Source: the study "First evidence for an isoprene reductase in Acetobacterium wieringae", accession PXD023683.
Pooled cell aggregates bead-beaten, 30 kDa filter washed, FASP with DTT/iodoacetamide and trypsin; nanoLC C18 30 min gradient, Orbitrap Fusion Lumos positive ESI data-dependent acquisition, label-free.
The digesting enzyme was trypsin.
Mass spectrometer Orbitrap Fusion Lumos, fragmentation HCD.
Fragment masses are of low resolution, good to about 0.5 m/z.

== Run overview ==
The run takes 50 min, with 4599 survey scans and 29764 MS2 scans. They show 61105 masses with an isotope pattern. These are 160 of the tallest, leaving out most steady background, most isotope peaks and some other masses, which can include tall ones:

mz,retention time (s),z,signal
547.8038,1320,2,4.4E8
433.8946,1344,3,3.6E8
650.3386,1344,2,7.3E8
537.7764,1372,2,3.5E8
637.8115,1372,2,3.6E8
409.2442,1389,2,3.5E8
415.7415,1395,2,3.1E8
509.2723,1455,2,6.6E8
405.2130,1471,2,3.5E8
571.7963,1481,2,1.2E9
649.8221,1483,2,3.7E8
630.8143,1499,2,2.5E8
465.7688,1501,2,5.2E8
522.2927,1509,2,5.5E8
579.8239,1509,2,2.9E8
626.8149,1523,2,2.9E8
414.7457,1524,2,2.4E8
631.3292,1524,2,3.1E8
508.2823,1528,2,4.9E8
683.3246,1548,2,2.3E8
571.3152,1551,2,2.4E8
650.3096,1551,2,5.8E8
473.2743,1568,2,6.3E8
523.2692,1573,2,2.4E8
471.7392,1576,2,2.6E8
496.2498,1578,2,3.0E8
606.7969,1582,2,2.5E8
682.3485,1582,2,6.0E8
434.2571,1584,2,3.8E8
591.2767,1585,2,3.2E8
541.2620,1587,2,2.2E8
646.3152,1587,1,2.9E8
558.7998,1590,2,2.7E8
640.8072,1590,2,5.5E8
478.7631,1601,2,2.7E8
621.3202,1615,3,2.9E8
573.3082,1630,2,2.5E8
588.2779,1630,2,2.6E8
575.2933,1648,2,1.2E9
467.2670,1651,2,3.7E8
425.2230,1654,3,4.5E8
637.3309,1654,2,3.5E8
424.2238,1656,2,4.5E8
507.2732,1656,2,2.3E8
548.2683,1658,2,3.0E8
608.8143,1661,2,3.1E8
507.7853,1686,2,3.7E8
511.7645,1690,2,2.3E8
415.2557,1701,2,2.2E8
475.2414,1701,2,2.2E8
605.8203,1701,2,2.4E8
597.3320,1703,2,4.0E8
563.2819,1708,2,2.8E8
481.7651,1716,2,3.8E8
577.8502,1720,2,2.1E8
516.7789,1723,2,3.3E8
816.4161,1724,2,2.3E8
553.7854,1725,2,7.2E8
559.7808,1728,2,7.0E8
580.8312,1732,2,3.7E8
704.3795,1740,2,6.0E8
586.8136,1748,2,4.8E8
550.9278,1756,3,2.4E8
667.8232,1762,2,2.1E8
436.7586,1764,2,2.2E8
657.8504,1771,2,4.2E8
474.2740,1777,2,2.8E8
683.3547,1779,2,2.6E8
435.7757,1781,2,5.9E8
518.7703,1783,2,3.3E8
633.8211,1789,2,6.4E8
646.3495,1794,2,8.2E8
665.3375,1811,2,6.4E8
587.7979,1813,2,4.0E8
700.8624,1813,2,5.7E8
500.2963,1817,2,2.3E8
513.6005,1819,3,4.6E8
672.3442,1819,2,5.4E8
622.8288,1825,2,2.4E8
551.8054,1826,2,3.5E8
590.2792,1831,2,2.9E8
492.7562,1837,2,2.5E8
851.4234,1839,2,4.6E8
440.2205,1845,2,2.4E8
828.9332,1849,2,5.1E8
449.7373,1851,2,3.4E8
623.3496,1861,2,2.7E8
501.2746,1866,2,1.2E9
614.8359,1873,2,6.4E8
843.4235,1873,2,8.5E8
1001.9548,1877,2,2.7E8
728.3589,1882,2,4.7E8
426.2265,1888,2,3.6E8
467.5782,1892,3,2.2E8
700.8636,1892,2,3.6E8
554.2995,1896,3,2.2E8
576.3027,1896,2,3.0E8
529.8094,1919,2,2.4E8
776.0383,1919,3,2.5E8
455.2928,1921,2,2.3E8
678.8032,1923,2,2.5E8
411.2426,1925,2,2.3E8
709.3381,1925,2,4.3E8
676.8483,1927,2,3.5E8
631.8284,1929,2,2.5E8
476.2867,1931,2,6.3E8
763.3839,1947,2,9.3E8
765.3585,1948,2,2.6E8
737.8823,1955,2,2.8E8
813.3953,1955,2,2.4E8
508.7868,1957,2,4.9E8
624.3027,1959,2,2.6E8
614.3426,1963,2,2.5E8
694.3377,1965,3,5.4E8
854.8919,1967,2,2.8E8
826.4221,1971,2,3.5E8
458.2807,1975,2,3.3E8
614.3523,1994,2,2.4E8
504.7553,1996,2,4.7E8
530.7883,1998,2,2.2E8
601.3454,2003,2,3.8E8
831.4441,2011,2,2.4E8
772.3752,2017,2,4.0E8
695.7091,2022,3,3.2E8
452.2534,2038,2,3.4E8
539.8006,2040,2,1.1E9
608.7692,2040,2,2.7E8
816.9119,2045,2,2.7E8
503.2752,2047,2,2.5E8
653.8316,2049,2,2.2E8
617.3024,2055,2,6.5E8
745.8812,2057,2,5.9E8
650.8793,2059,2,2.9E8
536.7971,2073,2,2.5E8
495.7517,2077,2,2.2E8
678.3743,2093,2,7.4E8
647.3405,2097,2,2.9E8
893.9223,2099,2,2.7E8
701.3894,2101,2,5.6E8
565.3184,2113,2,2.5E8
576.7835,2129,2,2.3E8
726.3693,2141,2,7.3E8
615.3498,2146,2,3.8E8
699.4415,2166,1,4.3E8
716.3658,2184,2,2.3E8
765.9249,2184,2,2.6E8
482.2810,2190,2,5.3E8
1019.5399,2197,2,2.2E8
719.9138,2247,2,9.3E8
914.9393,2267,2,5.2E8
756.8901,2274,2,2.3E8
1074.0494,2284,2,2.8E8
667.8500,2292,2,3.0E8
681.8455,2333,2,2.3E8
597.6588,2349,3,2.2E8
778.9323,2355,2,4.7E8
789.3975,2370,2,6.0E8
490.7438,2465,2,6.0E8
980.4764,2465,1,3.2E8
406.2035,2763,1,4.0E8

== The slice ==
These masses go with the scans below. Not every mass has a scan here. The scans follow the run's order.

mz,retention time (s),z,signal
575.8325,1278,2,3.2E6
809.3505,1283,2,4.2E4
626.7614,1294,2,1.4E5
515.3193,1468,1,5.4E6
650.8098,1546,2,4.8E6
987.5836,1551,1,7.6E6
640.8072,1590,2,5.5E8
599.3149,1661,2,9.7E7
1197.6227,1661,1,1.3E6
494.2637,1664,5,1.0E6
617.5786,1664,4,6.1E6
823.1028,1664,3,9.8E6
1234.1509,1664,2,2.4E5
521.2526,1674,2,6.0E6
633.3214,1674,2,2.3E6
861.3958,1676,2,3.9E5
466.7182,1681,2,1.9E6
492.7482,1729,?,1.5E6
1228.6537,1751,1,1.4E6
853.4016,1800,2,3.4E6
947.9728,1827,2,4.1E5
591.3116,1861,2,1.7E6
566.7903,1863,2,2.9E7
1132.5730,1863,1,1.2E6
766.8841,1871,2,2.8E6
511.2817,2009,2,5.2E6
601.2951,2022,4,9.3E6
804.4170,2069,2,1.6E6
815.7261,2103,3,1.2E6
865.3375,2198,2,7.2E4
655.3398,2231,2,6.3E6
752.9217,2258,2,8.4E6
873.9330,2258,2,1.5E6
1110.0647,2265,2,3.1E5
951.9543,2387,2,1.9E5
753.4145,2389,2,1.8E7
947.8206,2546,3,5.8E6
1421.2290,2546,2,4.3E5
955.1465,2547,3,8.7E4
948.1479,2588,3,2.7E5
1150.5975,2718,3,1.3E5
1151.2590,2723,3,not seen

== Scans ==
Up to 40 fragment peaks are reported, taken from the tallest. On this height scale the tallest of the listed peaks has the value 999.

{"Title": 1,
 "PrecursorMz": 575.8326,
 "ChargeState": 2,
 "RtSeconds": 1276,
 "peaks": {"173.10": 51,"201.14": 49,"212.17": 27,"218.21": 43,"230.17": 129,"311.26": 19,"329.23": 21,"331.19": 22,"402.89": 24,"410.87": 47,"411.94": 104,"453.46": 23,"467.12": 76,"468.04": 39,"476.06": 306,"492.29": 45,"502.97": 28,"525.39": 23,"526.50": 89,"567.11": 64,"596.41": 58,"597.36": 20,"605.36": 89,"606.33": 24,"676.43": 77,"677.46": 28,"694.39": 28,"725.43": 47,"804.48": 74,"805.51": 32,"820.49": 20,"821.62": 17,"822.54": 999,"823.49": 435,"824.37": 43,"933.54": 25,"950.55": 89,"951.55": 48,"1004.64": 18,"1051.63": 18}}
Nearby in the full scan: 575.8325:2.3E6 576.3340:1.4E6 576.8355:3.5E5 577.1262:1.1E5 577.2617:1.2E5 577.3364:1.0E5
Ranking:
1) VTKPEAGHLAK: 0.99
Fragment annotation:
y2: 218.21
y3: 331.19
y5: 525.39
y6: 596.41
y7: 725.43
y8: 822.54
y8++: 411.94
y9: 950.55
y9++: 476.06
y10: 1051.63
y10++: 526.50
b3: 329.23
b8: 820.49
b10: 1004.64
y8-H2O: 804.48
b3-H2O: 311.26
a2: 173.10
y6 iso1: 597.36
y8 iso1: 823.49
y9 iso1: 951.55

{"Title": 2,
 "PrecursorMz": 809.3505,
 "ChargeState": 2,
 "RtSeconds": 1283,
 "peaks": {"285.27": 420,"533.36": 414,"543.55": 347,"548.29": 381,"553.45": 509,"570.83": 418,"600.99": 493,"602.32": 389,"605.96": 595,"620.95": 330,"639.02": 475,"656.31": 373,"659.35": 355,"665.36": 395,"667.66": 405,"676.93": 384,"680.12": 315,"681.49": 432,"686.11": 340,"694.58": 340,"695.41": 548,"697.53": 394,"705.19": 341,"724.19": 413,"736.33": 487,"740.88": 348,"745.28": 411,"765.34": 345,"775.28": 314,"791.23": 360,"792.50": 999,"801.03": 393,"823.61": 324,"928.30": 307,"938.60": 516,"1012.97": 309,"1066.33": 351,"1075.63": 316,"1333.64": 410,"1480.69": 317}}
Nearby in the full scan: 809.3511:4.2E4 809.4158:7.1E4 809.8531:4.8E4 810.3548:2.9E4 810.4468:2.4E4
Ranking:
1) HFEEHQQEYENK: 0.99
Fragment annotation:
y4: 553.45
y7: 938.60
y8: 1075.63
y10: 1333.64
y10++: 667.66
y11: 1480.69
y11++: 740.88
b2: 285.27
b4: 543.55

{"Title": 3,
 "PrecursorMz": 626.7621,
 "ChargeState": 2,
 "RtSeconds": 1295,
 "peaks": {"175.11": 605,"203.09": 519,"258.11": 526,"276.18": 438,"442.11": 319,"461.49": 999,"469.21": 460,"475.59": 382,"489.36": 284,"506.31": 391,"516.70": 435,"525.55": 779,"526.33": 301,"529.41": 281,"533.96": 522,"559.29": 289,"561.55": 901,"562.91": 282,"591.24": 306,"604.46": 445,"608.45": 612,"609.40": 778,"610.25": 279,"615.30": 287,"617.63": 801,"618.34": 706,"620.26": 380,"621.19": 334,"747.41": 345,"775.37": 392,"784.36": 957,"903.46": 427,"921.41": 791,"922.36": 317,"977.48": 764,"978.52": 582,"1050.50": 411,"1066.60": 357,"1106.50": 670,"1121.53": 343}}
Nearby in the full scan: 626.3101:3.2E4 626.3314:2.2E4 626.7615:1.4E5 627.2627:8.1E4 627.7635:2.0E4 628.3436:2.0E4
Ranking:
1) MAEHYDTEEK: 0.99
Fragment annotation:
y2: 276.18
y4: 506.31
y6: 784.36
y7: 921.41
y7++: 461.49
y8: 1050.50
y9: 1121.53
y9++: 561.55
b2: 203.09
b4: 469.21
b6: 747.41
b8: 977.48
b9: 1106.50
a2: 175.11
b8++ or y4-NH3: 489.36
parent-H2O++: 617.63
y7 iso1: 922.36
b8 iso1: 978.52

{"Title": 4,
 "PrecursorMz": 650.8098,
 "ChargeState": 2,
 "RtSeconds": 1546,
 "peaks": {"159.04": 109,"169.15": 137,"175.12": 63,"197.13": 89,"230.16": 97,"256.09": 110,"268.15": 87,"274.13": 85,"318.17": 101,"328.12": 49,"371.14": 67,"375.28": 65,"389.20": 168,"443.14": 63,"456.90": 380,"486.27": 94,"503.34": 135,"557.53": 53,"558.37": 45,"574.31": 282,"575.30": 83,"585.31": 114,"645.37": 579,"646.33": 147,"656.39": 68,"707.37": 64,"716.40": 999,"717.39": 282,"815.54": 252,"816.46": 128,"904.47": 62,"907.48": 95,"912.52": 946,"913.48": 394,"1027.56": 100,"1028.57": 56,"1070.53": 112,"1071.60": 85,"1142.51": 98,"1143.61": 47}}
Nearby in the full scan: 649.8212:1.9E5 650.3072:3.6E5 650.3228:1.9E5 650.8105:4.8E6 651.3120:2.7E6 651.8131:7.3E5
Ranking:
1) ASDDPVAAAQAER: 0.99
Fragment annotation:
y1: 175.12
y3: 375.28
y4: 503.34
y5: 574.31
y6: 645.37
y7: 716.40
y8: 815.54
y9: 912.52
y9++: 456.90
y10: 1027.56
y11: 1142.51
b2: 159.04
b3: 274.13
b4: 389.20
b6: 585.31
b7: 656.39
b3-H2O: 256.09
b4-H2O: 371.14
b5 or y4-NH3: 486.27
y5 iso1: 575.30
y6 iso1: 646.33
y7 iso1: 717.39
y8 iso1: 816.46
y9 iso1: 913.48
y10 iso1: 1028.57
y11 iso1: 1143.61

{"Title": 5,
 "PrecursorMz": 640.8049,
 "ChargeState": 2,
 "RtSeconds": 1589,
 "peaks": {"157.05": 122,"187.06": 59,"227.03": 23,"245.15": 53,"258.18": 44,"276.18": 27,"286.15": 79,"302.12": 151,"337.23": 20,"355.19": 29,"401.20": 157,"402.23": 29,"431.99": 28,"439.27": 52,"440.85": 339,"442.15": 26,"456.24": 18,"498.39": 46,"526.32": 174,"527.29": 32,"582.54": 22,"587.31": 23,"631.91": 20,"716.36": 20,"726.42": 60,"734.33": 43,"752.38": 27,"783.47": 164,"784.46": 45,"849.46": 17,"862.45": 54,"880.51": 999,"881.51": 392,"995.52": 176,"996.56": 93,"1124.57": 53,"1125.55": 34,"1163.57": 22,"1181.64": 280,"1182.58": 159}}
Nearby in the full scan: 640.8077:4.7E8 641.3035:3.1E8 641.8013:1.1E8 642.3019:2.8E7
Ranking:
1) VGEDPGSISYEK: 0.99
Fragment annotation:
y2: 276.18
y3: 439.27
y4: 526.32
y6: 726.42
y7: 783.47
y8: 880.51
y8++: 440.85
y9: 995.52
y10: 1124.57
y11: 1181.64
b2: 157.05
b3: 286.15
b4: 401.20
y8-H2O: 862.45
y11-H2O: 1163.57
parent-H2O++: 631.91
b4 iso1: 402.23
y7 iso1: 784.46
y8 iso1: 881.51
y9 iso1: 996.56
y10 iso1: 1125.55
y11 iso1: 1182.58

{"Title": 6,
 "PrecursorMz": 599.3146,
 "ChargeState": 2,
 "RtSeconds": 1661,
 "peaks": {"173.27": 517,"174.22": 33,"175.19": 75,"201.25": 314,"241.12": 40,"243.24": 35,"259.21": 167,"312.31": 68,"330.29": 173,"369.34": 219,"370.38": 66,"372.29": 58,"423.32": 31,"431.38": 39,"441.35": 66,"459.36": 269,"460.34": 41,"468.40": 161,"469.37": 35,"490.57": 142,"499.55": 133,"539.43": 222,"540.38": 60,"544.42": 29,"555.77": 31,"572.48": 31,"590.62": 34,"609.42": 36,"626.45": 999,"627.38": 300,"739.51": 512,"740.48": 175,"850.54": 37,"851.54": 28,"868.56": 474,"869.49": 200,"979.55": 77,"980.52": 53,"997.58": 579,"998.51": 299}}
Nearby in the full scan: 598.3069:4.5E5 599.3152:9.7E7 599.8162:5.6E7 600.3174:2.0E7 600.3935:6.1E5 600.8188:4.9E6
Ranking:
1) SLEEISAVGHR: 0.99
Fragment annotation:
y1: 175.19
y3: 369.34
y4: 468.40
y5: 539.43
y6: 626.45
y7: 739.51
y8: 868.56
y9: 997.58
y9++: 499.55
b2: 201.25
b3: 330.29
b4: 459.36
b5: 572.48
y6-NH3: 609.42
y8-H2O: 850.54
y9-H2O: 979.55
y9-H2O++: 490.57
b4-H2O: 441.35
a2: 173.27
a4: 431.38
a5: 544.42
parent-H2O++: 590.62
b4 iso1: 460.34
y4 iso1: 469.37
y5 iso1: 540.38
y6 iso1: 627.38
y7 iso1: 740.48
y8 iso1: 869.49
y9 iso1: 998.51

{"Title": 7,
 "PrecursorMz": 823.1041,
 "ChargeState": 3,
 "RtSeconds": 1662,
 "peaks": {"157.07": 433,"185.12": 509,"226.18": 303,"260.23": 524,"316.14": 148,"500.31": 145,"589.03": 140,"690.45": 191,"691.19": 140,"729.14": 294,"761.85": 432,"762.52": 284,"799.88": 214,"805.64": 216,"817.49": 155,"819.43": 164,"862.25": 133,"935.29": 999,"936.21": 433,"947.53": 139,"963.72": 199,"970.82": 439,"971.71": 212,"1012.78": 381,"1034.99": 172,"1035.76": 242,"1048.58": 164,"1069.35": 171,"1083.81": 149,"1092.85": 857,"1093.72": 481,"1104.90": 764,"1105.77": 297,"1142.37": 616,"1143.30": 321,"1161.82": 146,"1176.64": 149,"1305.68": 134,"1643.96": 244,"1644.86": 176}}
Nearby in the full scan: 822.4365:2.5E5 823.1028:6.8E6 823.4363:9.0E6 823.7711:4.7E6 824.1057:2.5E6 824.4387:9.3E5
Ranking:
1) ALVDEAPKPLKEGATKEEADDIK: 0.99
Fragment annotation:
y2: 260.23
y6: 690.45
y7: 819.43
y8: 947.53
y9: 1048.58
y11: 1176.64
y11++: 589.03
y12: 1305.68
y15: 1643.96
y17++: 935.29
y18++: 970.82
y19++: 1034.99
y20++: 1092.85
y20+++: 729.14
y21++: 1142.37
y21+++: 761.85
y22+++: 799.88
b2: 185.12
b21++: 1104.90
y20-H2O++: 1083.81
a2: 157.07
a5: 500.31
parent-H2O+++: 817.49
y15 iso1: 1644.86

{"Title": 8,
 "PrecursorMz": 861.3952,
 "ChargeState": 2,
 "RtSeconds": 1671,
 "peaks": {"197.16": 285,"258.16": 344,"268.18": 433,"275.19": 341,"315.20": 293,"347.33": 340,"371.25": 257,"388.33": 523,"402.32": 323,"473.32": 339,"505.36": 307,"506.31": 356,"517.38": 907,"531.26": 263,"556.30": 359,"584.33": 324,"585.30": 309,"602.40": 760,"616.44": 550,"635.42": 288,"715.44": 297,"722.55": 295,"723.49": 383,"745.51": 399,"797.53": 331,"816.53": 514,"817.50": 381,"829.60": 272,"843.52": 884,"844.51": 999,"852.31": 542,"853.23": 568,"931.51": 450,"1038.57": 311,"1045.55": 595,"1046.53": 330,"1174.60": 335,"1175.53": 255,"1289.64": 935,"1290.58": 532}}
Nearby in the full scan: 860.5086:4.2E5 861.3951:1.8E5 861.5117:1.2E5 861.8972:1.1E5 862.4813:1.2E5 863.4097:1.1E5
Ranking:
1) ITAM(+15.99)DENDAEVELQK: 0.99
Fragment annotation:
y2: 275.19
y3: 388.33
y4: 517.38
y5: 616.44
y6: 745.51
y7: 816.53
y8: 931.51
y9: 1045.55
y10: 1174.60
y11: 1289.64
y3-NH3: 371.25
b2-H2O: 197.16
b3-H2O: 268.18
b5-NH3: 531.26
a3: 258.16
parent-H2O++: 852.31
y9 iso1: 1046.53
y10 iso1: 1175.53
y11 iso1: 1290.58

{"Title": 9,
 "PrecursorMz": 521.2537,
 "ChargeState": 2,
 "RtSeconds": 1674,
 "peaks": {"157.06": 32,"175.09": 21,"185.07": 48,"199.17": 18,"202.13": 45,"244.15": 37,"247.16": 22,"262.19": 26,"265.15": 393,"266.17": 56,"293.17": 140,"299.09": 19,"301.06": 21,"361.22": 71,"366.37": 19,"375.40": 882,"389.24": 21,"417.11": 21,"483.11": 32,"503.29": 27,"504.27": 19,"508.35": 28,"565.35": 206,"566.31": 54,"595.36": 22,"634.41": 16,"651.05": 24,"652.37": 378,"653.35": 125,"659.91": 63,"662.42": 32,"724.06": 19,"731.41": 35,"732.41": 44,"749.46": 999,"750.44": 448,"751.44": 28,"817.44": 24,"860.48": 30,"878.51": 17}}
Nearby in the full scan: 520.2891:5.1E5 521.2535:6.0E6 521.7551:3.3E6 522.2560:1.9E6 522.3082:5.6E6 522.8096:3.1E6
Ranking:
1) YEPSGFVSR: 0.99
Fragment annotation:
y1: 175.09
y2: 262.19
y3: 361.22
y4: 508.35
y5: 565.35
y6: 652.37
y7: 749.46
y7++: 375.40
y8: 878.51
b2: 293.17
y1-H2O: 157.06
y2-H2O: 244.15
y6-H2O: 634.41
y7-H2O: 731.41
y7-NH3: 732.41
y8-H2O: 860.48
a2: 265.15
y5 iso1: 566.31
y6 iso1: 653.35
y7 iso1: 750.44

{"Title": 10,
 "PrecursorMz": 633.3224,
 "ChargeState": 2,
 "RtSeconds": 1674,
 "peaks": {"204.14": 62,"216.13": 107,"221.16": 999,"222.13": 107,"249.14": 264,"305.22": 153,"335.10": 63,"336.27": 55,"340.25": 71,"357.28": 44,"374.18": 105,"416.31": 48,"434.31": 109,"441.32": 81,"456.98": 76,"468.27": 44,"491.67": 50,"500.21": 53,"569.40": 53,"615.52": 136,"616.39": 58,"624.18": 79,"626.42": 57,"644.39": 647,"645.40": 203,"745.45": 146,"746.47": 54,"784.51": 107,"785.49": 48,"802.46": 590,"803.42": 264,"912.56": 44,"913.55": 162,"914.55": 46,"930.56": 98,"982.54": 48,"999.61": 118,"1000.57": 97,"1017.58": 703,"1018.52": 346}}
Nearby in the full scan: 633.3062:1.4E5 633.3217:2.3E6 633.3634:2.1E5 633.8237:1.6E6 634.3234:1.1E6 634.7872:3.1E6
Ranking:
1) TFSQGTPLETGK: 0.99
Fragment annotation:
y2: 204.14
y3: 305.22
y4: 434.31
y6: 644.39
y7: 745.45
y8: 802.46
y9: 930.56
y10: 1017.58
b2: 249.14
y4-H2O: 416.31
y6-H2O: 626.42
y8-H2O: 784.51
y9-H2O: 912.56
y9-NH3: 913.55
y9-H2O++: 456.98
y10-H2O: 999.61
a2: 221.16
y6 iso1: 645.40
y7 iso1: 746.47
y8 iso1: 803.42
y9-NH3 iso1: 914.55
y10 iso1: 1018.52

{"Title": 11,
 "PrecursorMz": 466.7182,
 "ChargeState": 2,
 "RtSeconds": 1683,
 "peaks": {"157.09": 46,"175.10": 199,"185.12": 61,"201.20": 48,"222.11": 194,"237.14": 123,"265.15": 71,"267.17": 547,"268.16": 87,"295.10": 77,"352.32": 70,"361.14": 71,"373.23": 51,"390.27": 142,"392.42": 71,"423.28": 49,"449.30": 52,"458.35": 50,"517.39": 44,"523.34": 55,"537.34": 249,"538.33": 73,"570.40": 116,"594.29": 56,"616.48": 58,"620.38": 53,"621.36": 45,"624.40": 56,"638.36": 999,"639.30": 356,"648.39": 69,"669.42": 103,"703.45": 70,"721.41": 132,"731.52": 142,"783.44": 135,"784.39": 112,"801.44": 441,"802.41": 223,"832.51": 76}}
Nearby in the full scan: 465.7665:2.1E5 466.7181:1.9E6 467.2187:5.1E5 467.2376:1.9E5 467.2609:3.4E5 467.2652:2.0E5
Ranking:
1) MYTFQSR: 0.90
Fragment annotation:
y1: 175.10
y3: 390.27
y4: 537.34
y5: 638.36
y6: 801.44
b2: 295.10
y1-H2O: 157.09
y3-NH3: 373.23
y5-H2O: 620.38
y6-H2O: 783.44
a2: 267.17
y4 iso1: 538.33
y5 iso1: 639.30
y6 iso1: 802.41

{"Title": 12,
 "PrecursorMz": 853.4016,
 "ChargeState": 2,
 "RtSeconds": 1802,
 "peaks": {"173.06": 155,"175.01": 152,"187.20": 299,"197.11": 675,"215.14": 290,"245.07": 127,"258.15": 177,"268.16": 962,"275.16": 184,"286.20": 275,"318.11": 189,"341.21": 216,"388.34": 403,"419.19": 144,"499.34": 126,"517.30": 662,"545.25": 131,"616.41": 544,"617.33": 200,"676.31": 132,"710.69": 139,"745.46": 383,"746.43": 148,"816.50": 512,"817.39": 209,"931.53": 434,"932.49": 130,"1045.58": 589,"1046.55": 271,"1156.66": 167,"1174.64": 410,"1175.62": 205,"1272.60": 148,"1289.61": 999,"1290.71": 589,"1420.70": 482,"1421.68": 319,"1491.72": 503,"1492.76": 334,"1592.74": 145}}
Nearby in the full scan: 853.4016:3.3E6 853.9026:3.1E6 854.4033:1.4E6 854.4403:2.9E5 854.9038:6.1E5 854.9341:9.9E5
Relative to scan 8, the neutral mass is about 15.99 Da lighter. Shared peaks include scan 8's y4, y5, y6, y7, y8, y9, y10 and y11.
Ranking:
1) ITAMDENDAEVELQK: 0.99
Fragment annotation:
y2: 275.16
y3: 388.34
y4: 517.30
y5: 616.41
y6: 745.46
y7: 816.50
y8: 931.53
y9: 1045.58
y10: 1174.64
y11: 1289.61
y12: 1420.70
y13: 1491.72
y14: 1592.74
b2: 215.14
b3: 286.20
y4-H2O: 499.34
y10-H2O: 1156.66
y11-NH3: 1272.60
b2-H2O: 197.11
b3-H2O: 268.16
a2: 187.20
a3 or y2-NH3: 258.15
y5 iso1: 617.33
y6 iso1: 746.43
y7 iso1: 817.39
y8 iso1: 932.49
y9 iso1: 1046.55
y10 iso1: 1175.62
y11 iso1: 1290.71
y12 iso1: 1421.68
y13 iso1: 1492.76

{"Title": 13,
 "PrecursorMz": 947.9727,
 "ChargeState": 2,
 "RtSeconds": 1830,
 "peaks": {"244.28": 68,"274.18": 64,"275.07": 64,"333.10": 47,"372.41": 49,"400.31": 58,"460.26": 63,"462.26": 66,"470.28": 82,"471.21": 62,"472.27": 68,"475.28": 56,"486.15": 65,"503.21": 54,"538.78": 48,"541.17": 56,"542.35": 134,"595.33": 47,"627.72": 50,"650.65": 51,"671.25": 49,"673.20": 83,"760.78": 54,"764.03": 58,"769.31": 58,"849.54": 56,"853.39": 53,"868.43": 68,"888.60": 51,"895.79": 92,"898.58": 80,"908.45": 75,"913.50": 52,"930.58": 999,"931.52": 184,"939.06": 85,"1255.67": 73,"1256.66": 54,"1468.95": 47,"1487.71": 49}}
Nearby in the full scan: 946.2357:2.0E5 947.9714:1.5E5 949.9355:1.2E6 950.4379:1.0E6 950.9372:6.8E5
Ranking: unassigned

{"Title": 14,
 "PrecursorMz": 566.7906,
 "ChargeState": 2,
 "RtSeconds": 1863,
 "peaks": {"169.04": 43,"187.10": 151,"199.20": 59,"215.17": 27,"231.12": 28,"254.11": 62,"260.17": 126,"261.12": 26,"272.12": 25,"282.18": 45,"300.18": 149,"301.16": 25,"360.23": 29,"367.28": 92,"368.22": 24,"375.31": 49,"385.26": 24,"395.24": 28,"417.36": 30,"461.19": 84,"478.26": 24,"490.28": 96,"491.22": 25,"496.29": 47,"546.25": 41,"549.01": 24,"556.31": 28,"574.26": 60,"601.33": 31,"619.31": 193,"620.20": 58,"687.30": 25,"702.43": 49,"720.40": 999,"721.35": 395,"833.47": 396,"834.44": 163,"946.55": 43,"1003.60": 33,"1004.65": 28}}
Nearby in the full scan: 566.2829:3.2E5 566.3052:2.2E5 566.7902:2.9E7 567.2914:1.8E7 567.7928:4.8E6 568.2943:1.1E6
Ranking:
1) EGLITEDDLK: 0.99
Fragment annotation:
y2: 260.17
y3: 375.31
y4: 490.28
y5: 619.31
y6: 720.40
y7: 833.47
y7++: 417.36
y8: 946.55
y9: 1003.60
b2: 187.10
b3: 300.18
y5-H2O: 601.33
y6-H2O: 702.43
b2-H2O: 169.04
b3-H2O: 282.18
b4-H2O: 395.24
b5-H2O: 496.29
a3: 272.12
a4: 385.26
y4 iso1: 491.22
y5 iso1: 620.20
y6 iso1: 721.35
y7 iso1: 834.44

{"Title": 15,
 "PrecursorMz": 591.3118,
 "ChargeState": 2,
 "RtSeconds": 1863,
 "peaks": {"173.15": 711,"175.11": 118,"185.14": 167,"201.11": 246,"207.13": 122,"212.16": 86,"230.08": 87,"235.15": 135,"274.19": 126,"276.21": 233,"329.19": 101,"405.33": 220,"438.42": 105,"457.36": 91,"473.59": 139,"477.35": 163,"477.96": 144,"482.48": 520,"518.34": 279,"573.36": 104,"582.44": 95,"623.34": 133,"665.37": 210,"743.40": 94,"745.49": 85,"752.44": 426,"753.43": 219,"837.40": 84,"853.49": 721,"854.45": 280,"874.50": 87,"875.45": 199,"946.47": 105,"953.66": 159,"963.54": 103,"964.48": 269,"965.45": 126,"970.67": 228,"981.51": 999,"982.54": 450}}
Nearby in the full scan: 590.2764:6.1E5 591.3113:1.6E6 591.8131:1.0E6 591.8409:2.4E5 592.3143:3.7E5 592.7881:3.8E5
Ranking:
1) TVQTSFLETR: 0.99
Fragment annotation:
y1: 175.11
y2: 276.21
y3: 405.33
y4: 518.34
y5: 665.37
y6: 752.44
y7: 853.49
y8: 981.51
b2: 201.11
b3: 329.19
y8-H2O: 963.54
y8-NH3: 964.48
y8-H2O++: 482.48
a2: 173.15
parent-H2O++: 582.44
y6 iso1: 753.43
y7 iso1: 854.45
y8-NH3 iso1: 965.45
y8 iso1: 982.54

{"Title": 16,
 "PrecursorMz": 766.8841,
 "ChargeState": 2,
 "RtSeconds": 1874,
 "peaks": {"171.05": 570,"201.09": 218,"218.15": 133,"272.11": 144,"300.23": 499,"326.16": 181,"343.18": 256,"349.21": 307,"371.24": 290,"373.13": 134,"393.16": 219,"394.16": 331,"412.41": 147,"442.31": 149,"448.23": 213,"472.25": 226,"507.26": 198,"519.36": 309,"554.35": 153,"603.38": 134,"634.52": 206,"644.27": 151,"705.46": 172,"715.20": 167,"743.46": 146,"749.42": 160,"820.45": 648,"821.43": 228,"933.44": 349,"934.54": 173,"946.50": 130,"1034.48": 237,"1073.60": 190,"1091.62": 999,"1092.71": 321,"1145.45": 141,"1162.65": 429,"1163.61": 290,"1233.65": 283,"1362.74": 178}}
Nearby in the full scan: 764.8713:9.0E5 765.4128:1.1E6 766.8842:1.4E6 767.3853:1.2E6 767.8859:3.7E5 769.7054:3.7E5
Ranking:
1) AVEAAGTIDADAVMAK: 0.99
Fragment annotation:
y2: 218.15
y3: 349.21
y4: 448.23
y5: 519.36
y6: 634.52
y7: 705.46
y8: 820.45
y9: 933.44
y10: 1034.48
y11: 1091.62
y12: 1162.65
y13: 1233.65
y14: 1362.74
b2: 171.05
b3: 300.23
b4: 371.24
b5: 442.31
y2-NH3: 201.09
y11-H2O: 1073.60
a3: 272.11
a4: 343.18
y8 iso1: 821.43
y9 iso1: 934.54
y11 iso1: 1092.71
y12 iso1: 1163.61

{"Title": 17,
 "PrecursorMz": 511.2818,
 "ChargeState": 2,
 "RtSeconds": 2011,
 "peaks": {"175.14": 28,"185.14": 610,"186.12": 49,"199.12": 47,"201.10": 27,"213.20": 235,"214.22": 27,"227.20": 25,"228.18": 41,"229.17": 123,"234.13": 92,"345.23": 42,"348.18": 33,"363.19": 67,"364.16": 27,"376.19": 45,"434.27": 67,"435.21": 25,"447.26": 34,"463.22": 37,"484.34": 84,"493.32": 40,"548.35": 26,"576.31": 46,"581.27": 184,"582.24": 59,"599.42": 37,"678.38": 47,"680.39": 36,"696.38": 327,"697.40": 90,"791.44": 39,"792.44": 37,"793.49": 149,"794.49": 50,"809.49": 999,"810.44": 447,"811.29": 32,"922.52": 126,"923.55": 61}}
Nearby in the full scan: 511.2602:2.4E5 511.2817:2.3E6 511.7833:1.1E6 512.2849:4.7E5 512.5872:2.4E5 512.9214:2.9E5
Ranking:
1) VILDFAESK: 0.99
Fragment annotation:
y2: 234.13
y3: 363.19
y4: 434.27
y5: 581.27
y6: 696.38
y7: 809.49
y8: 922.52
b2: 213.20
y3-H2O: 345.23
y6-H2O: 678.38
y7-H2O: 791.44
a2: 185.14
y4 iso1: 435.21
y5 iso1: 582.24
y6 iso1: 697.40
y7 iso1: 810.44
y8 iso1: 923.55

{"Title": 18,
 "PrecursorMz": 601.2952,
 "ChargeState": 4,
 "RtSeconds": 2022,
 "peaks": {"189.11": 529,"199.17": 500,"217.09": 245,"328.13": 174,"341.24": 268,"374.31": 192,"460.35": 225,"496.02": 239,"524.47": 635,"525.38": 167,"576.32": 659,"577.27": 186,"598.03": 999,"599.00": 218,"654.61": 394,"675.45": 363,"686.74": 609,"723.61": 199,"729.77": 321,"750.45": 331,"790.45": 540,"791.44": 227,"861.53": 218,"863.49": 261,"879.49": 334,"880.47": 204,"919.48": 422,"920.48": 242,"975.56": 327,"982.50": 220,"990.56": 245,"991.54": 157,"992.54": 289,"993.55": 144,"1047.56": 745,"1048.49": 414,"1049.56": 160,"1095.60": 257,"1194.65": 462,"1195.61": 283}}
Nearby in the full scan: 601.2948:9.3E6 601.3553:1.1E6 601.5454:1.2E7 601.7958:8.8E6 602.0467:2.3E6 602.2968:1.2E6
Ranking:
1) DTEGGAGHGSLIIFGAEDVSDAKR: 0.99
Fragment annotation:
y3: 374.31
y5: 576.32
y6: 675.45
y7: 790.45
y8: 919.48
y9: 990.56
y9++: 496.02
y10: 1047.56
y10++: 524.47
y11: 1194.65
y11++: 598.03
y12++: 654.61
y21+++: 686.74
y22+++: 729.77
b2: 217.09
b11: 982.50
b12: 1095.60
b2-H2O: 199.17
b3-H2O: 328.13
a2: 189.11
y8++ or b5: 460.35
y5 iso1: 577.27
y7 iso1: 791.44
y8 iso1: 920.48
y9 iso1: 991.54
y10 iso1: 1048.49
y11 iso1: 1195.61

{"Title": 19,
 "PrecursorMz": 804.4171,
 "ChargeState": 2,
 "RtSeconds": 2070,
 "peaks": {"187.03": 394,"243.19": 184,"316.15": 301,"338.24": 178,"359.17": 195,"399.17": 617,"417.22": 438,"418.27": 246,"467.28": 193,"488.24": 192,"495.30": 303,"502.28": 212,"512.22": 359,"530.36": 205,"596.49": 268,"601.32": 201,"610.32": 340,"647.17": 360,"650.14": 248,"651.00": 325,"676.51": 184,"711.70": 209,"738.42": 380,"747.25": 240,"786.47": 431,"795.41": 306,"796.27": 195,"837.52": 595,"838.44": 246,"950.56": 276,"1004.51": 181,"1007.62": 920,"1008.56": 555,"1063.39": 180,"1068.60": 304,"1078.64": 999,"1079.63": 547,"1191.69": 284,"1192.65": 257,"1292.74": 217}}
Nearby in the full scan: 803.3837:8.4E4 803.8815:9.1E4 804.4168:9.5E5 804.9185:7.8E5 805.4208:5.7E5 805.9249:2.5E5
Ranking:
1) DAETLAGIVKDYQGK: 0.99
Fragment annotation:
y4: 495.30
y5: 610.32
y6: 738.42
y7: 837.52
y8: 950.56
y9: 1007.62
y10: 1078.64
y11: 1191.69
y11++: 596.49
y12: 1292.74
y12++: 647.17
y13++: 711.70
y14++: 747.25
b2: 187.03
b3: 316.15
b4: 417.22
b5: 530.36
b6: 601.32
b4-H2O: 399.17
b5-H2O: 512.22
a5: 502.28
parent-H2O++: 795.41
y7 iso1: 838.44
y9 iso1: 1008.56
y10 iso1: 1079.63
y11 iso1: 1192.65

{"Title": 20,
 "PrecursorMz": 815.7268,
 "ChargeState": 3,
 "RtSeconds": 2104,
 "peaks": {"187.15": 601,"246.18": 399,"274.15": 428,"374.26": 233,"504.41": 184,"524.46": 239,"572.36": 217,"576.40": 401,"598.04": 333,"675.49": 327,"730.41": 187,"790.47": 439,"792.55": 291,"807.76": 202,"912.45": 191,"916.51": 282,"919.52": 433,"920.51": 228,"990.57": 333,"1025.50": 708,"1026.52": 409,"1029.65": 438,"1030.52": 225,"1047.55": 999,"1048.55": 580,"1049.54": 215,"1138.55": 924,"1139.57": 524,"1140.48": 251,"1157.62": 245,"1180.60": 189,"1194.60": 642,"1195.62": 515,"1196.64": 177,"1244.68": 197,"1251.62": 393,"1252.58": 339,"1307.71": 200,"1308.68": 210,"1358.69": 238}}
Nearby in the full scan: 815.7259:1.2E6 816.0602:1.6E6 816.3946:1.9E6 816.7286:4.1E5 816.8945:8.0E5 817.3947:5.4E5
Ranking: unassigned

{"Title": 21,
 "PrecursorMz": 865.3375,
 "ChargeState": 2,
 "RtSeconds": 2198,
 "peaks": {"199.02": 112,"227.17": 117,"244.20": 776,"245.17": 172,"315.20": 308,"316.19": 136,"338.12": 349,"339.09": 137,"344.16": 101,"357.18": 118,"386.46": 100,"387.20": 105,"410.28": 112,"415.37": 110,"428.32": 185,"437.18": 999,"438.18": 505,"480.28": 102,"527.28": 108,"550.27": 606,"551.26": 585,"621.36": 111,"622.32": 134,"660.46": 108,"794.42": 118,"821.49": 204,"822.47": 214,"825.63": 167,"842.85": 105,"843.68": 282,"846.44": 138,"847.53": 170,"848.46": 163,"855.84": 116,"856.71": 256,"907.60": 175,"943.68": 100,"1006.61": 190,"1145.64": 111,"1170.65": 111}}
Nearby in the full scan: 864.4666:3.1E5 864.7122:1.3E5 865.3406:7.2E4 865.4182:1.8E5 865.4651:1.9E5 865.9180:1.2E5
Ranking: no reliable match

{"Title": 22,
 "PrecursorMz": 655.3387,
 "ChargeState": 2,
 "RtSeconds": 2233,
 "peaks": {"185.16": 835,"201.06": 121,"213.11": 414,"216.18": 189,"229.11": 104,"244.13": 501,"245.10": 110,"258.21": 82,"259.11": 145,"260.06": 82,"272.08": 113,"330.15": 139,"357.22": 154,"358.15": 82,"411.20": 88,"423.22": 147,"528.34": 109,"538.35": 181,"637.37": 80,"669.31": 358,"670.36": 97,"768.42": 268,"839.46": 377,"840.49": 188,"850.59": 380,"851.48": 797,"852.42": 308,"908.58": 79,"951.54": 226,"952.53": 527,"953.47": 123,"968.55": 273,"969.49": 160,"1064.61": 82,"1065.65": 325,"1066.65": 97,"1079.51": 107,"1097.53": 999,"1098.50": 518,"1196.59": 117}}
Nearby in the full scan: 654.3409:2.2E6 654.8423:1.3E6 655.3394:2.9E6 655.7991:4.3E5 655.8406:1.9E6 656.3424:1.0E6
Ranking:
1) LVEEAVMDYLK: 0.99
Fragment annotation:
y3: 423.22
y4: 538.35
y5: 669.31
y6: 768.42
y7: 839.46
y8: 968.55
y9: 1097.53
y10: 1196.59
b2: 213.11
y7-H2O++: 411.20
y8-NH3: 951.54
y9-H2O: 1079.51
a2: 185.16
y5 iso1: 670.36
y7 iso1: 840.49
y8 iso1: 969.49
y9 iso1: 1098.50

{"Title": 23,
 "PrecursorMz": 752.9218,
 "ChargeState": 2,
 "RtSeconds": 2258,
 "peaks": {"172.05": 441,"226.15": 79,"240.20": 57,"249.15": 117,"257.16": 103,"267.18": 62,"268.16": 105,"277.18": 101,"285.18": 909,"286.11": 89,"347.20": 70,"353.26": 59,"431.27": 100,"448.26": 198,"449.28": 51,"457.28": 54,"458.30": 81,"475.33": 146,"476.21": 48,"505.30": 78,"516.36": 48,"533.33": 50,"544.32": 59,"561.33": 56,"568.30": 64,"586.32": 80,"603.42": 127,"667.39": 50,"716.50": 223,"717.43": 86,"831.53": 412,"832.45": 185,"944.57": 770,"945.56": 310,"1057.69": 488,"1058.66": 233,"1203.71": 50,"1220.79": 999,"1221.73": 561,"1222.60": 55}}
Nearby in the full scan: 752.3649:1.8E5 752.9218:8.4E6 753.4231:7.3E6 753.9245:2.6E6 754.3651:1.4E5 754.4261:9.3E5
Ranking:
1) NGIYIIDLQQTVK: 0.99
Fragment annotation:
y3: 347.20
y4: 475.33
y5: 603.42
y6: 716.50
y7: 831.53
y8: 944.57
y9: 1057.69
y10: 1220.79
y11++: 667.39
b2: 172.05
b3: 285.18
b4: 448.26
b5: 561.33
y4-H2O: 457.28
y4-NH3: 458.30
y5-NH3: 586.32
y10-NH3: 1203.71
b3-H2O: 267.18
b3-NH3: 268.16
b4-NH3: 431.27
b5-NH3: 544.32
a3: 257.16
a5: 533.33
b4 iso1: 449.28
y4 iso1: 476.21
y6 iso1: 717.43
y7 iso1: 832.45
y8 iso1: 945.56
y9 iso1: 1058.66
y10 iso1: 1221.73

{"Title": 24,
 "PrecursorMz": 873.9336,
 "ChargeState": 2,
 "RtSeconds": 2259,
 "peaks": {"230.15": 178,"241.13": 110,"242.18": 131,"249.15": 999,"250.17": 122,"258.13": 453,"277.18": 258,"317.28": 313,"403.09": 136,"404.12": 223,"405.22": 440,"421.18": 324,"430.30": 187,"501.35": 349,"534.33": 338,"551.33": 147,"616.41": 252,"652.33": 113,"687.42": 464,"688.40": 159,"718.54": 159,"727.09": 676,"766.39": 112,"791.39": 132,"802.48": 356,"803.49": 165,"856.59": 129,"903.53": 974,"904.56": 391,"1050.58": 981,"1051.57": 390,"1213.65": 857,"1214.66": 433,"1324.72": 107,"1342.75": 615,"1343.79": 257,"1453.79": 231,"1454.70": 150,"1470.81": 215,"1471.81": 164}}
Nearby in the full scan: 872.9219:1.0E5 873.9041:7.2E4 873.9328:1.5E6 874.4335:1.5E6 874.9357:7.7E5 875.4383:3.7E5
Ranking:
1) YIQEYFTDADALGIK: 0.99
Fragment annotation:
y3: 317.28
y4: 430.30
y5: 501.35
y6: 616.41
y7: 687.42
y8: 802.48
y9: 903.53
y10: 1050.58
y11: 1213.65
y12: 1342.75
y13: 1470.81
b2: 277.18
b3: 405.22
b4: 534.33
y2-H2O: 242.18
y12-H2O: 1324.72
y13-NH3: 1453.79
a2: 249.15
y7 iso1: 688.40
y8 iso1: 803.49
y9 iso1: 904.56
y10 iso1: 1051.57
y11 iso1: 1214.66
y12 iso1: 1343.79
y13-NH3 iso1: 1454.70
y13 iso1: 1471.81

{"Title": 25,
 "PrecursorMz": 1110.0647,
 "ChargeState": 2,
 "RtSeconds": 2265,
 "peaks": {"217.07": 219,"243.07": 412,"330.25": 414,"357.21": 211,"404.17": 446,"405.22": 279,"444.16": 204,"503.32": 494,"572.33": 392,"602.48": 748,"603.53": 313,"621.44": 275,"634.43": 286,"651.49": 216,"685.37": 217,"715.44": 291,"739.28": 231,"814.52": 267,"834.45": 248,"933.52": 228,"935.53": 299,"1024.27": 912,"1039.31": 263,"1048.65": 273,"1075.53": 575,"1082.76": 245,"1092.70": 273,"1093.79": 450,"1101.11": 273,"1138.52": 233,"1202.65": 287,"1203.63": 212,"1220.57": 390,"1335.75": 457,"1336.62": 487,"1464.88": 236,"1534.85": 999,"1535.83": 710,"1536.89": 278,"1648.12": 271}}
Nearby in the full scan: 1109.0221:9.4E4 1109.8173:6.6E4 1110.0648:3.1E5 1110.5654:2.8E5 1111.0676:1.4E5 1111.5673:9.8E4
Ranking:
1) SEINQIAQDGDYAVIVVGAEK: 0.99
Fragment annotation:
y4: 404.17
y5: 503.32
y6: 602.48
y7: 715.44
y8: 814.52
y10: 1048.65
y12: 1220.57
y13: 1335.75
y15: 1534.85
b2: 217.07
b3: 330.25
b4: 444.16
b5: 572.33
b6: 685.37
y12-H2O: 1202.65
b7-NH3: 739.28
parent-H2O++: 1101.11
y6 iso1: 603.53
y15 iso1: 1535.83

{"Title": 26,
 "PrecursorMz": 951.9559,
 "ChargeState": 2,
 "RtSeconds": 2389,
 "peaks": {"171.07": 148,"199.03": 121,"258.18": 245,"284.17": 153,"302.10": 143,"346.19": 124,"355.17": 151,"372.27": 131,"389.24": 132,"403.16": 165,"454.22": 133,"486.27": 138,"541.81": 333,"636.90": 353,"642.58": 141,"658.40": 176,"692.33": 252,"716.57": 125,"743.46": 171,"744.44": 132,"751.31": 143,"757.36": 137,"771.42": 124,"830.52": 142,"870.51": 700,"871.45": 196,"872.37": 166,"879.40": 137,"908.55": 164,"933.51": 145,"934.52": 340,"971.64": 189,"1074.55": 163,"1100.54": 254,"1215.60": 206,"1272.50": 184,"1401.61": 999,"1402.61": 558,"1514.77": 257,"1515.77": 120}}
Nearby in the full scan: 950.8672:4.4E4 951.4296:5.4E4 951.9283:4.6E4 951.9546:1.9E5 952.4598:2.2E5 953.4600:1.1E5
Ranking:
1) VPAAN(+0.98)GMDITEDGEIIGLS: 0.90
Fragment annotation:
y4: 389.24
b5: 454.22
b8: 757.36
b9: 870.51
b10: 971.64
b11: 1100.54
b12: 1215.60
b13: 1272.50
b14: 1401.61
b15: 1514.77
y3-H2O: 258.18
y4-NH3: 372.27
b9 iso1: 871.45
b14 iso1: 1402.61
b15 iso1: 1515.77

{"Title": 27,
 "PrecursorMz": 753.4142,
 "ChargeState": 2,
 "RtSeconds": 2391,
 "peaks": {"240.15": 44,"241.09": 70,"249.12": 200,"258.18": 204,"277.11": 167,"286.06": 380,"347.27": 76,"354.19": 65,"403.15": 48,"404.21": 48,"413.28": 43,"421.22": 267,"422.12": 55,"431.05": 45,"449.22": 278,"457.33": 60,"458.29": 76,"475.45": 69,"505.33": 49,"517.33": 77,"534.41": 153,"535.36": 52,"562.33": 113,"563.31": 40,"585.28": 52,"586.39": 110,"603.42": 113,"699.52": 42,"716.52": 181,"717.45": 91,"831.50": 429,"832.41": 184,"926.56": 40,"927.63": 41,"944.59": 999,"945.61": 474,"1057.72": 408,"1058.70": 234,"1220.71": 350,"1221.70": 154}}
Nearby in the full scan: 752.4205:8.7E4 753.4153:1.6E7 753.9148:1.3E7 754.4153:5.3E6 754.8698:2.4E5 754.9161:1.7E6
Against scan 23, the neutral mass is about 0.98 Da heavier. The peaks in common include scan 23's y3, y4, y5, y6, y7, y8, y9 and y10.
Ranking:
1) N(+0.98)GIYIIDLQQTVK: 0.95
Fragment annotation:
y3: 347.27
y4: 475.45
y5: 603.42
y6: 716.52
y7: 831.50
y8: 944.59
y9: 1057.72
y10: 1220.71
b3: 286.06
b4: 449.22
b5: 562.33
y4-H2O: 457.33
y4-NH3: 458.29
y5-H2O: 585.28
y5-NH3: 586.39
y6-NH3: 699.52
y8-H2O: 926.56
y8-NH3: 927.63
a3: 258.18
a4: 421.22
a5: 534.41
b5 iso1: 563.31
y6 iso1: 717.45
y7 iso1: 832.41
y8 iso1: 945.61
y9 iso1: 1058.70
y10 iso1: 1221.70

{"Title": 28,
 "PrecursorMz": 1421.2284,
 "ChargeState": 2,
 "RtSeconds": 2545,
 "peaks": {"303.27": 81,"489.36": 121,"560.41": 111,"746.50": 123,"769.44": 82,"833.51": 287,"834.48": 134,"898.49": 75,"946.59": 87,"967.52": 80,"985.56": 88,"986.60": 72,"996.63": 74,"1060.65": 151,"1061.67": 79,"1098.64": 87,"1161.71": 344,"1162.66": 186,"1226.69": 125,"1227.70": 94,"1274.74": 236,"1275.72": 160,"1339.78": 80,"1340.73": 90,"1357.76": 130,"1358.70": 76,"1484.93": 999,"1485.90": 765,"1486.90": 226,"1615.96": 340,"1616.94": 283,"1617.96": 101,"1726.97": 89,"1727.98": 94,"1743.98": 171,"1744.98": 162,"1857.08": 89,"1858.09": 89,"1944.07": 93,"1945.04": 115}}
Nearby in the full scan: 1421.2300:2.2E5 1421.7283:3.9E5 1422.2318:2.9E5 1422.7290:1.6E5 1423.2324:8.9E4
Ranking:
1) LAGLGQNDESLQMPIITNISGEAWGVK: 0.99
Fragment annotation:
y3: 303.27
y4: 489.36
y5: 560.41
y7: 746.50
y8: 833.51
y9: 946.59
y10: 1060.65
y11: 1161.71
y12: 1274.74
y14: 1484.93
y15: 1615.96
y16: 1743.98
y17: 1857.08
y18: 1944.07
b8: 769.44
b9: 898.49
b10: 985.56
b11: 1098.64
b12: 1226.69
b13: 1357.76
y16-NH3: 1726.97
b10-H2O: 967.52
b13-H2O: 1339.78
b13-NH3: 1340.73
y8 iso1: 834.48
y10 iso1: 1061.67
y11 iso1: 1162.66
b12 iso1: 1227.70
y12 iso1: 1275.72
b13 iso1: 1358.70
y14 iso1: 1485.90
y15 iso1: 1616.94
y16-NH3 iso1: 1727.98
y16 iso1: 1744.98
y17 iso1: 1858.09
y18 iso1: 1945.04

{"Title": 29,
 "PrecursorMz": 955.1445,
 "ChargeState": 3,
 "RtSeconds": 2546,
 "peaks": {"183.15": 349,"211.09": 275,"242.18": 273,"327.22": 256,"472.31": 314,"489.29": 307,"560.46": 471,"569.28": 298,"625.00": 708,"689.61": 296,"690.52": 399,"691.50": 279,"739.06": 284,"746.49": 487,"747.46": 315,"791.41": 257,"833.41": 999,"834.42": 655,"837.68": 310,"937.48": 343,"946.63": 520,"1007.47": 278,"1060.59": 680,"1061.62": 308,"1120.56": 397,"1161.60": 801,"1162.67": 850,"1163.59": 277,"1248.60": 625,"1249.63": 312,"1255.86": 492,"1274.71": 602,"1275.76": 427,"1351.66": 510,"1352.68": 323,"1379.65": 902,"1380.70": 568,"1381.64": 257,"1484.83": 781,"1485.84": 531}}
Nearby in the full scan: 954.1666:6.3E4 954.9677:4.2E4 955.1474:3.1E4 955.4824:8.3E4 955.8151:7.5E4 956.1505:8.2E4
Compared with scan 28, this peptide measures about 21.97 Da heavier. Recurring here: scan 28's y5, y7, y8, y9, y10, y11, y12 and y14. Moved by the same mass: scan 28's b10 to 1007.47, b11 to 1120.56, b12 to 1248.60, b13 to 1379.65.
Ranking:
1) LAGLGQNDESLQMPIITNISGEAWGVK and a sodium ion in place of a proton (+21.982 Da), position not fixed by the fragments: 0.90
Fragment annotation:
y4: 489.29
y5: 560.46
y7: 746.49
y8: 833.41
y9: 946.63
y10: 1060.59
y11: 1161.60
y12: 1274.71
y14: 1484.83
y21++: 1162.67
b3: 242.18
b10: 1007.47
b11: 1120.56
b12: 1248.60
b13: 1379.65
b13++: 690.52
b14++: 739.06
y4-NH3: 472.31
a4: 327.22
y8 iso1: 834.42
y10 iso1: 1061.62
b12 iso1: 1249.63
y12 iso1: 1275.76
b13 iso1: 1380.70
y14 iso1: 1485.84

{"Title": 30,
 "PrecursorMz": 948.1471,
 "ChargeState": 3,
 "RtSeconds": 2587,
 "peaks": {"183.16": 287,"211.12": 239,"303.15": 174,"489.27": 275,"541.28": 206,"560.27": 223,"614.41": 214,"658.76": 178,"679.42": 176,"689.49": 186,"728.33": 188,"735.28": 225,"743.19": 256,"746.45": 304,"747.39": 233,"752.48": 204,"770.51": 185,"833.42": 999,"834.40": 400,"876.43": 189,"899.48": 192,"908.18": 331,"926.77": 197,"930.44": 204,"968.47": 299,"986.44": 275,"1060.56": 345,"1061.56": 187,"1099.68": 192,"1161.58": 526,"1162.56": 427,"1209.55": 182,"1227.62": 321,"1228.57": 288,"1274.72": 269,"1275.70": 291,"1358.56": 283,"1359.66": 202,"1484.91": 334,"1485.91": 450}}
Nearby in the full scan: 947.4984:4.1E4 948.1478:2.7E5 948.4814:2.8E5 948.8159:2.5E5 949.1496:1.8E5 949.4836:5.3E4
Compared with scan 28, the neutral mass is about 0.98 Da heavier. Recurring here: scan 28's y4, y5, y7, y8, y10, y11, y12 and y14.
Ranking:
1) LAGLGQN(+0.98)DESLQMPIITNISGEAWGVK: 0.50
2) LAGLGQ(+0.98)NDESLQMPIITNISGEAWGVK: 0.45
Fragment annotation, taking the likeliest candidate:
y3: 303.15
y4: 489.27
y5: 560.27
y6: 689.49
y7: 746.45
y8: 833.42
y10: 1060.56
y11: 1161.58
y12: 1274.72
y14: 1484.91
y14++: 743.19
b8: 770.51
b9: 899.48
b10: 986.44
b12: 1227.62
b12++: 614.41
b13: 1358.56
b10-H2O: 968.47
b12-H2O: 1209.55
b14++ or y7-H2O: 728.33
y8 iso1: 834.40
y10 iso1: 1061.56
y11 iso1: 1162.56
b12 iso1: 1228.57
b13 iso1: 1359.66

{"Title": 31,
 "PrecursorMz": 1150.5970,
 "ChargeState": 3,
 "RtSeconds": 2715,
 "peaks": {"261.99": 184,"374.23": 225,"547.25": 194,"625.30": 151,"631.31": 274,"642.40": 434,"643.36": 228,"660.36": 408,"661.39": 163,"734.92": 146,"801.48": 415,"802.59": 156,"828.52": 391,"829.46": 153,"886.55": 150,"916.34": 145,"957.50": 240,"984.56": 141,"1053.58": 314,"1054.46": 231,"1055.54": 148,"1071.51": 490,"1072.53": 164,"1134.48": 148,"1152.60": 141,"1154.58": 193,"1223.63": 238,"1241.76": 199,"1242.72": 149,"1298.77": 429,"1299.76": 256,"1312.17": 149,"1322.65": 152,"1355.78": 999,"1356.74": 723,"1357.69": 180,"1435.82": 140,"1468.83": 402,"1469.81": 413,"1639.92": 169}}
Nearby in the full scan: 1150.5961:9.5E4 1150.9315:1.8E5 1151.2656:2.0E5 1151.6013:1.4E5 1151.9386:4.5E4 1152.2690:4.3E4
Ranking:
1) M(+15.99)NPSTLPAPPLAEVYDVAVIGGGINGVGIAADAAGR: 0.90
Fragment annotation:
y4: 374.23
y7: 631.31
y9: 801.48
y11: 957.50
y12: 1071.51
y14: 1241.76
y15: 1298.77
y16: 1355.78
y17: 1468.83
y17++: 734.92
y28++: 1312.17
b2: 261.99
b5: 547.25
b6: 660.36
b8: 828.52
y12-H2O: 1053.58
y14-H2O: 1223.63
b6-H2O: 642.40
b6 iso1: 661.39
y9 iso1: 802.59
b8 iso1: 829.46
y12-H2O iso1: 1054.46
y12 iso1: 1072.53
y14 iso1: 1242.72
y15 iso1: 1299.76
y16 iso1: 1356.74
y17 iso1: 1469.81

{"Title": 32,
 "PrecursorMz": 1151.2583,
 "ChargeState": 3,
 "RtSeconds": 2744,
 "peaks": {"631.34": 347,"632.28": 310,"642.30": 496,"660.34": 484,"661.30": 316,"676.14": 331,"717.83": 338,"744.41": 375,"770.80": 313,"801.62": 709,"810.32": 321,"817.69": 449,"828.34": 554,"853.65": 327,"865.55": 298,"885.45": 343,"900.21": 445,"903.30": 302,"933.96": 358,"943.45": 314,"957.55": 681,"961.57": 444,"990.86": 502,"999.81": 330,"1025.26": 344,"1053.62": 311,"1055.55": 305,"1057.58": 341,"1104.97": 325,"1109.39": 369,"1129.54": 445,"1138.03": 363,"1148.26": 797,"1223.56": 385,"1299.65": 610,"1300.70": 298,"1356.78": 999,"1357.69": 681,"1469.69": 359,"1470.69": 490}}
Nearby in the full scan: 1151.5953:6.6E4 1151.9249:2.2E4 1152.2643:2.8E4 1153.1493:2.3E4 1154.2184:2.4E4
Ranking:
1) M(+15.99)NPSTLPAPPLAEVYDVAVIGGGIN(+0.98)GVGIAADAAGR selected as M+1: 0.90
Fragment annotation:
y7: 631.34
y8: 744.41
y9: 801.62
y11: 957.55
y15: 1299.65
y16: 1356.78
y17: 1469.69
b6: 660.34
b8: 828.34
b22++: 1104.97
y15 iso1: 1300.70
y16 iso1: 1357.69

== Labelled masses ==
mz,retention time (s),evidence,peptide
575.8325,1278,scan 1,VTKPEAGHLAK
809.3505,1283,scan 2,HFEEHQQEYENK
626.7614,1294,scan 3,MAEHYDTEEK
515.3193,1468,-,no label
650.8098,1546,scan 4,ASDDPVAAAQAER
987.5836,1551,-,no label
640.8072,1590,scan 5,VGEDPGSISYEK
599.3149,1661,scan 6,SLEEISAVGHR
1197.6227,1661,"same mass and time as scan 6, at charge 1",SLEEISAVGHR
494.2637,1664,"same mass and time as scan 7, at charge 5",ALVDEAPKPLKEGATKEEADDIK
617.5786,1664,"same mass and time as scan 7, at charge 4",ALVDEAPKPLKEGATKEEADDIK
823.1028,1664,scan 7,ALVDEAPKPLKEGATKEEADDIK
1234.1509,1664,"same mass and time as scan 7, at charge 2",ALVDEAPKPLKEGATKEEADDIK
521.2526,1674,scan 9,YEPSGFVSR
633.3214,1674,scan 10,TFSQGTPLETGK
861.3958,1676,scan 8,ITAM(+15.99)DENDAEVELQK
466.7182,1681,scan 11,MYTFQSR
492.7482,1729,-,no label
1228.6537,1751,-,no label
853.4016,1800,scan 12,ITAMDENDAEVELQK
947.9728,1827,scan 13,no label
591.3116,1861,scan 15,TVQTSFLETR
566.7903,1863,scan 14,EGLITEDDLK
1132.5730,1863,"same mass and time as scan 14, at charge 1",EGLITEDDLK
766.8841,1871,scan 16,AVEAAGTIDADAVMAK
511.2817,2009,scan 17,VILDFAESK
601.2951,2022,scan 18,DTEGGAGHGSLIIFGAEDVSDAKR
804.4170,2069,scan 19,DAETLAGIVKDYQGK
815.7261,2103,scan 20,no label
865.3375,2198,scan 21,no label
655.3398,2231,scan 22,LVEEAVMDYLK
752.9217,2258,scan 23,NGIYIIDLQQTVK
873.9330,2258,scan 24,YIQEYFTDADALGIK
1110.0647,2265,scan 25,SEINQIAQDGDYAVIVVGAEK
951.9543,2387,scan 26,VPAAN(+0.98)GMDITEDGEIIGLS
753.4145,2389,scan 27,N(+0.98)GIYIIDLQQTVK
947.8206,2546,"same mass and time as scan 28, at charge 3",LAGLGQNDESLQMPIITNISGEAWGVK
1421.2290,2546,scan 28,LAGLGQNDESLQMPIITNISGEAWGVK
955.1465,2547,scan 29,LAGLGQNDESLQMPIITNISGEAWGVK + a sodium ion in place of a proton (+21.982 Da) (site open)
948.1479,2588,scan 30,LAGLGQN(+0.98)DESLQMPIITNISGEAWGVK (site uncertain)
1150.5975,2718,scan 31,M(+15.99)NPSTLPAPPLAEVYDVAVIGGGINGVGIAADAAGR
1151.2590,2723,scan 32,M(+15.99)NPSTLPAPPLAEVYDVAVIGGGIN(+0.98)GVGIAADAAGR selected as M+1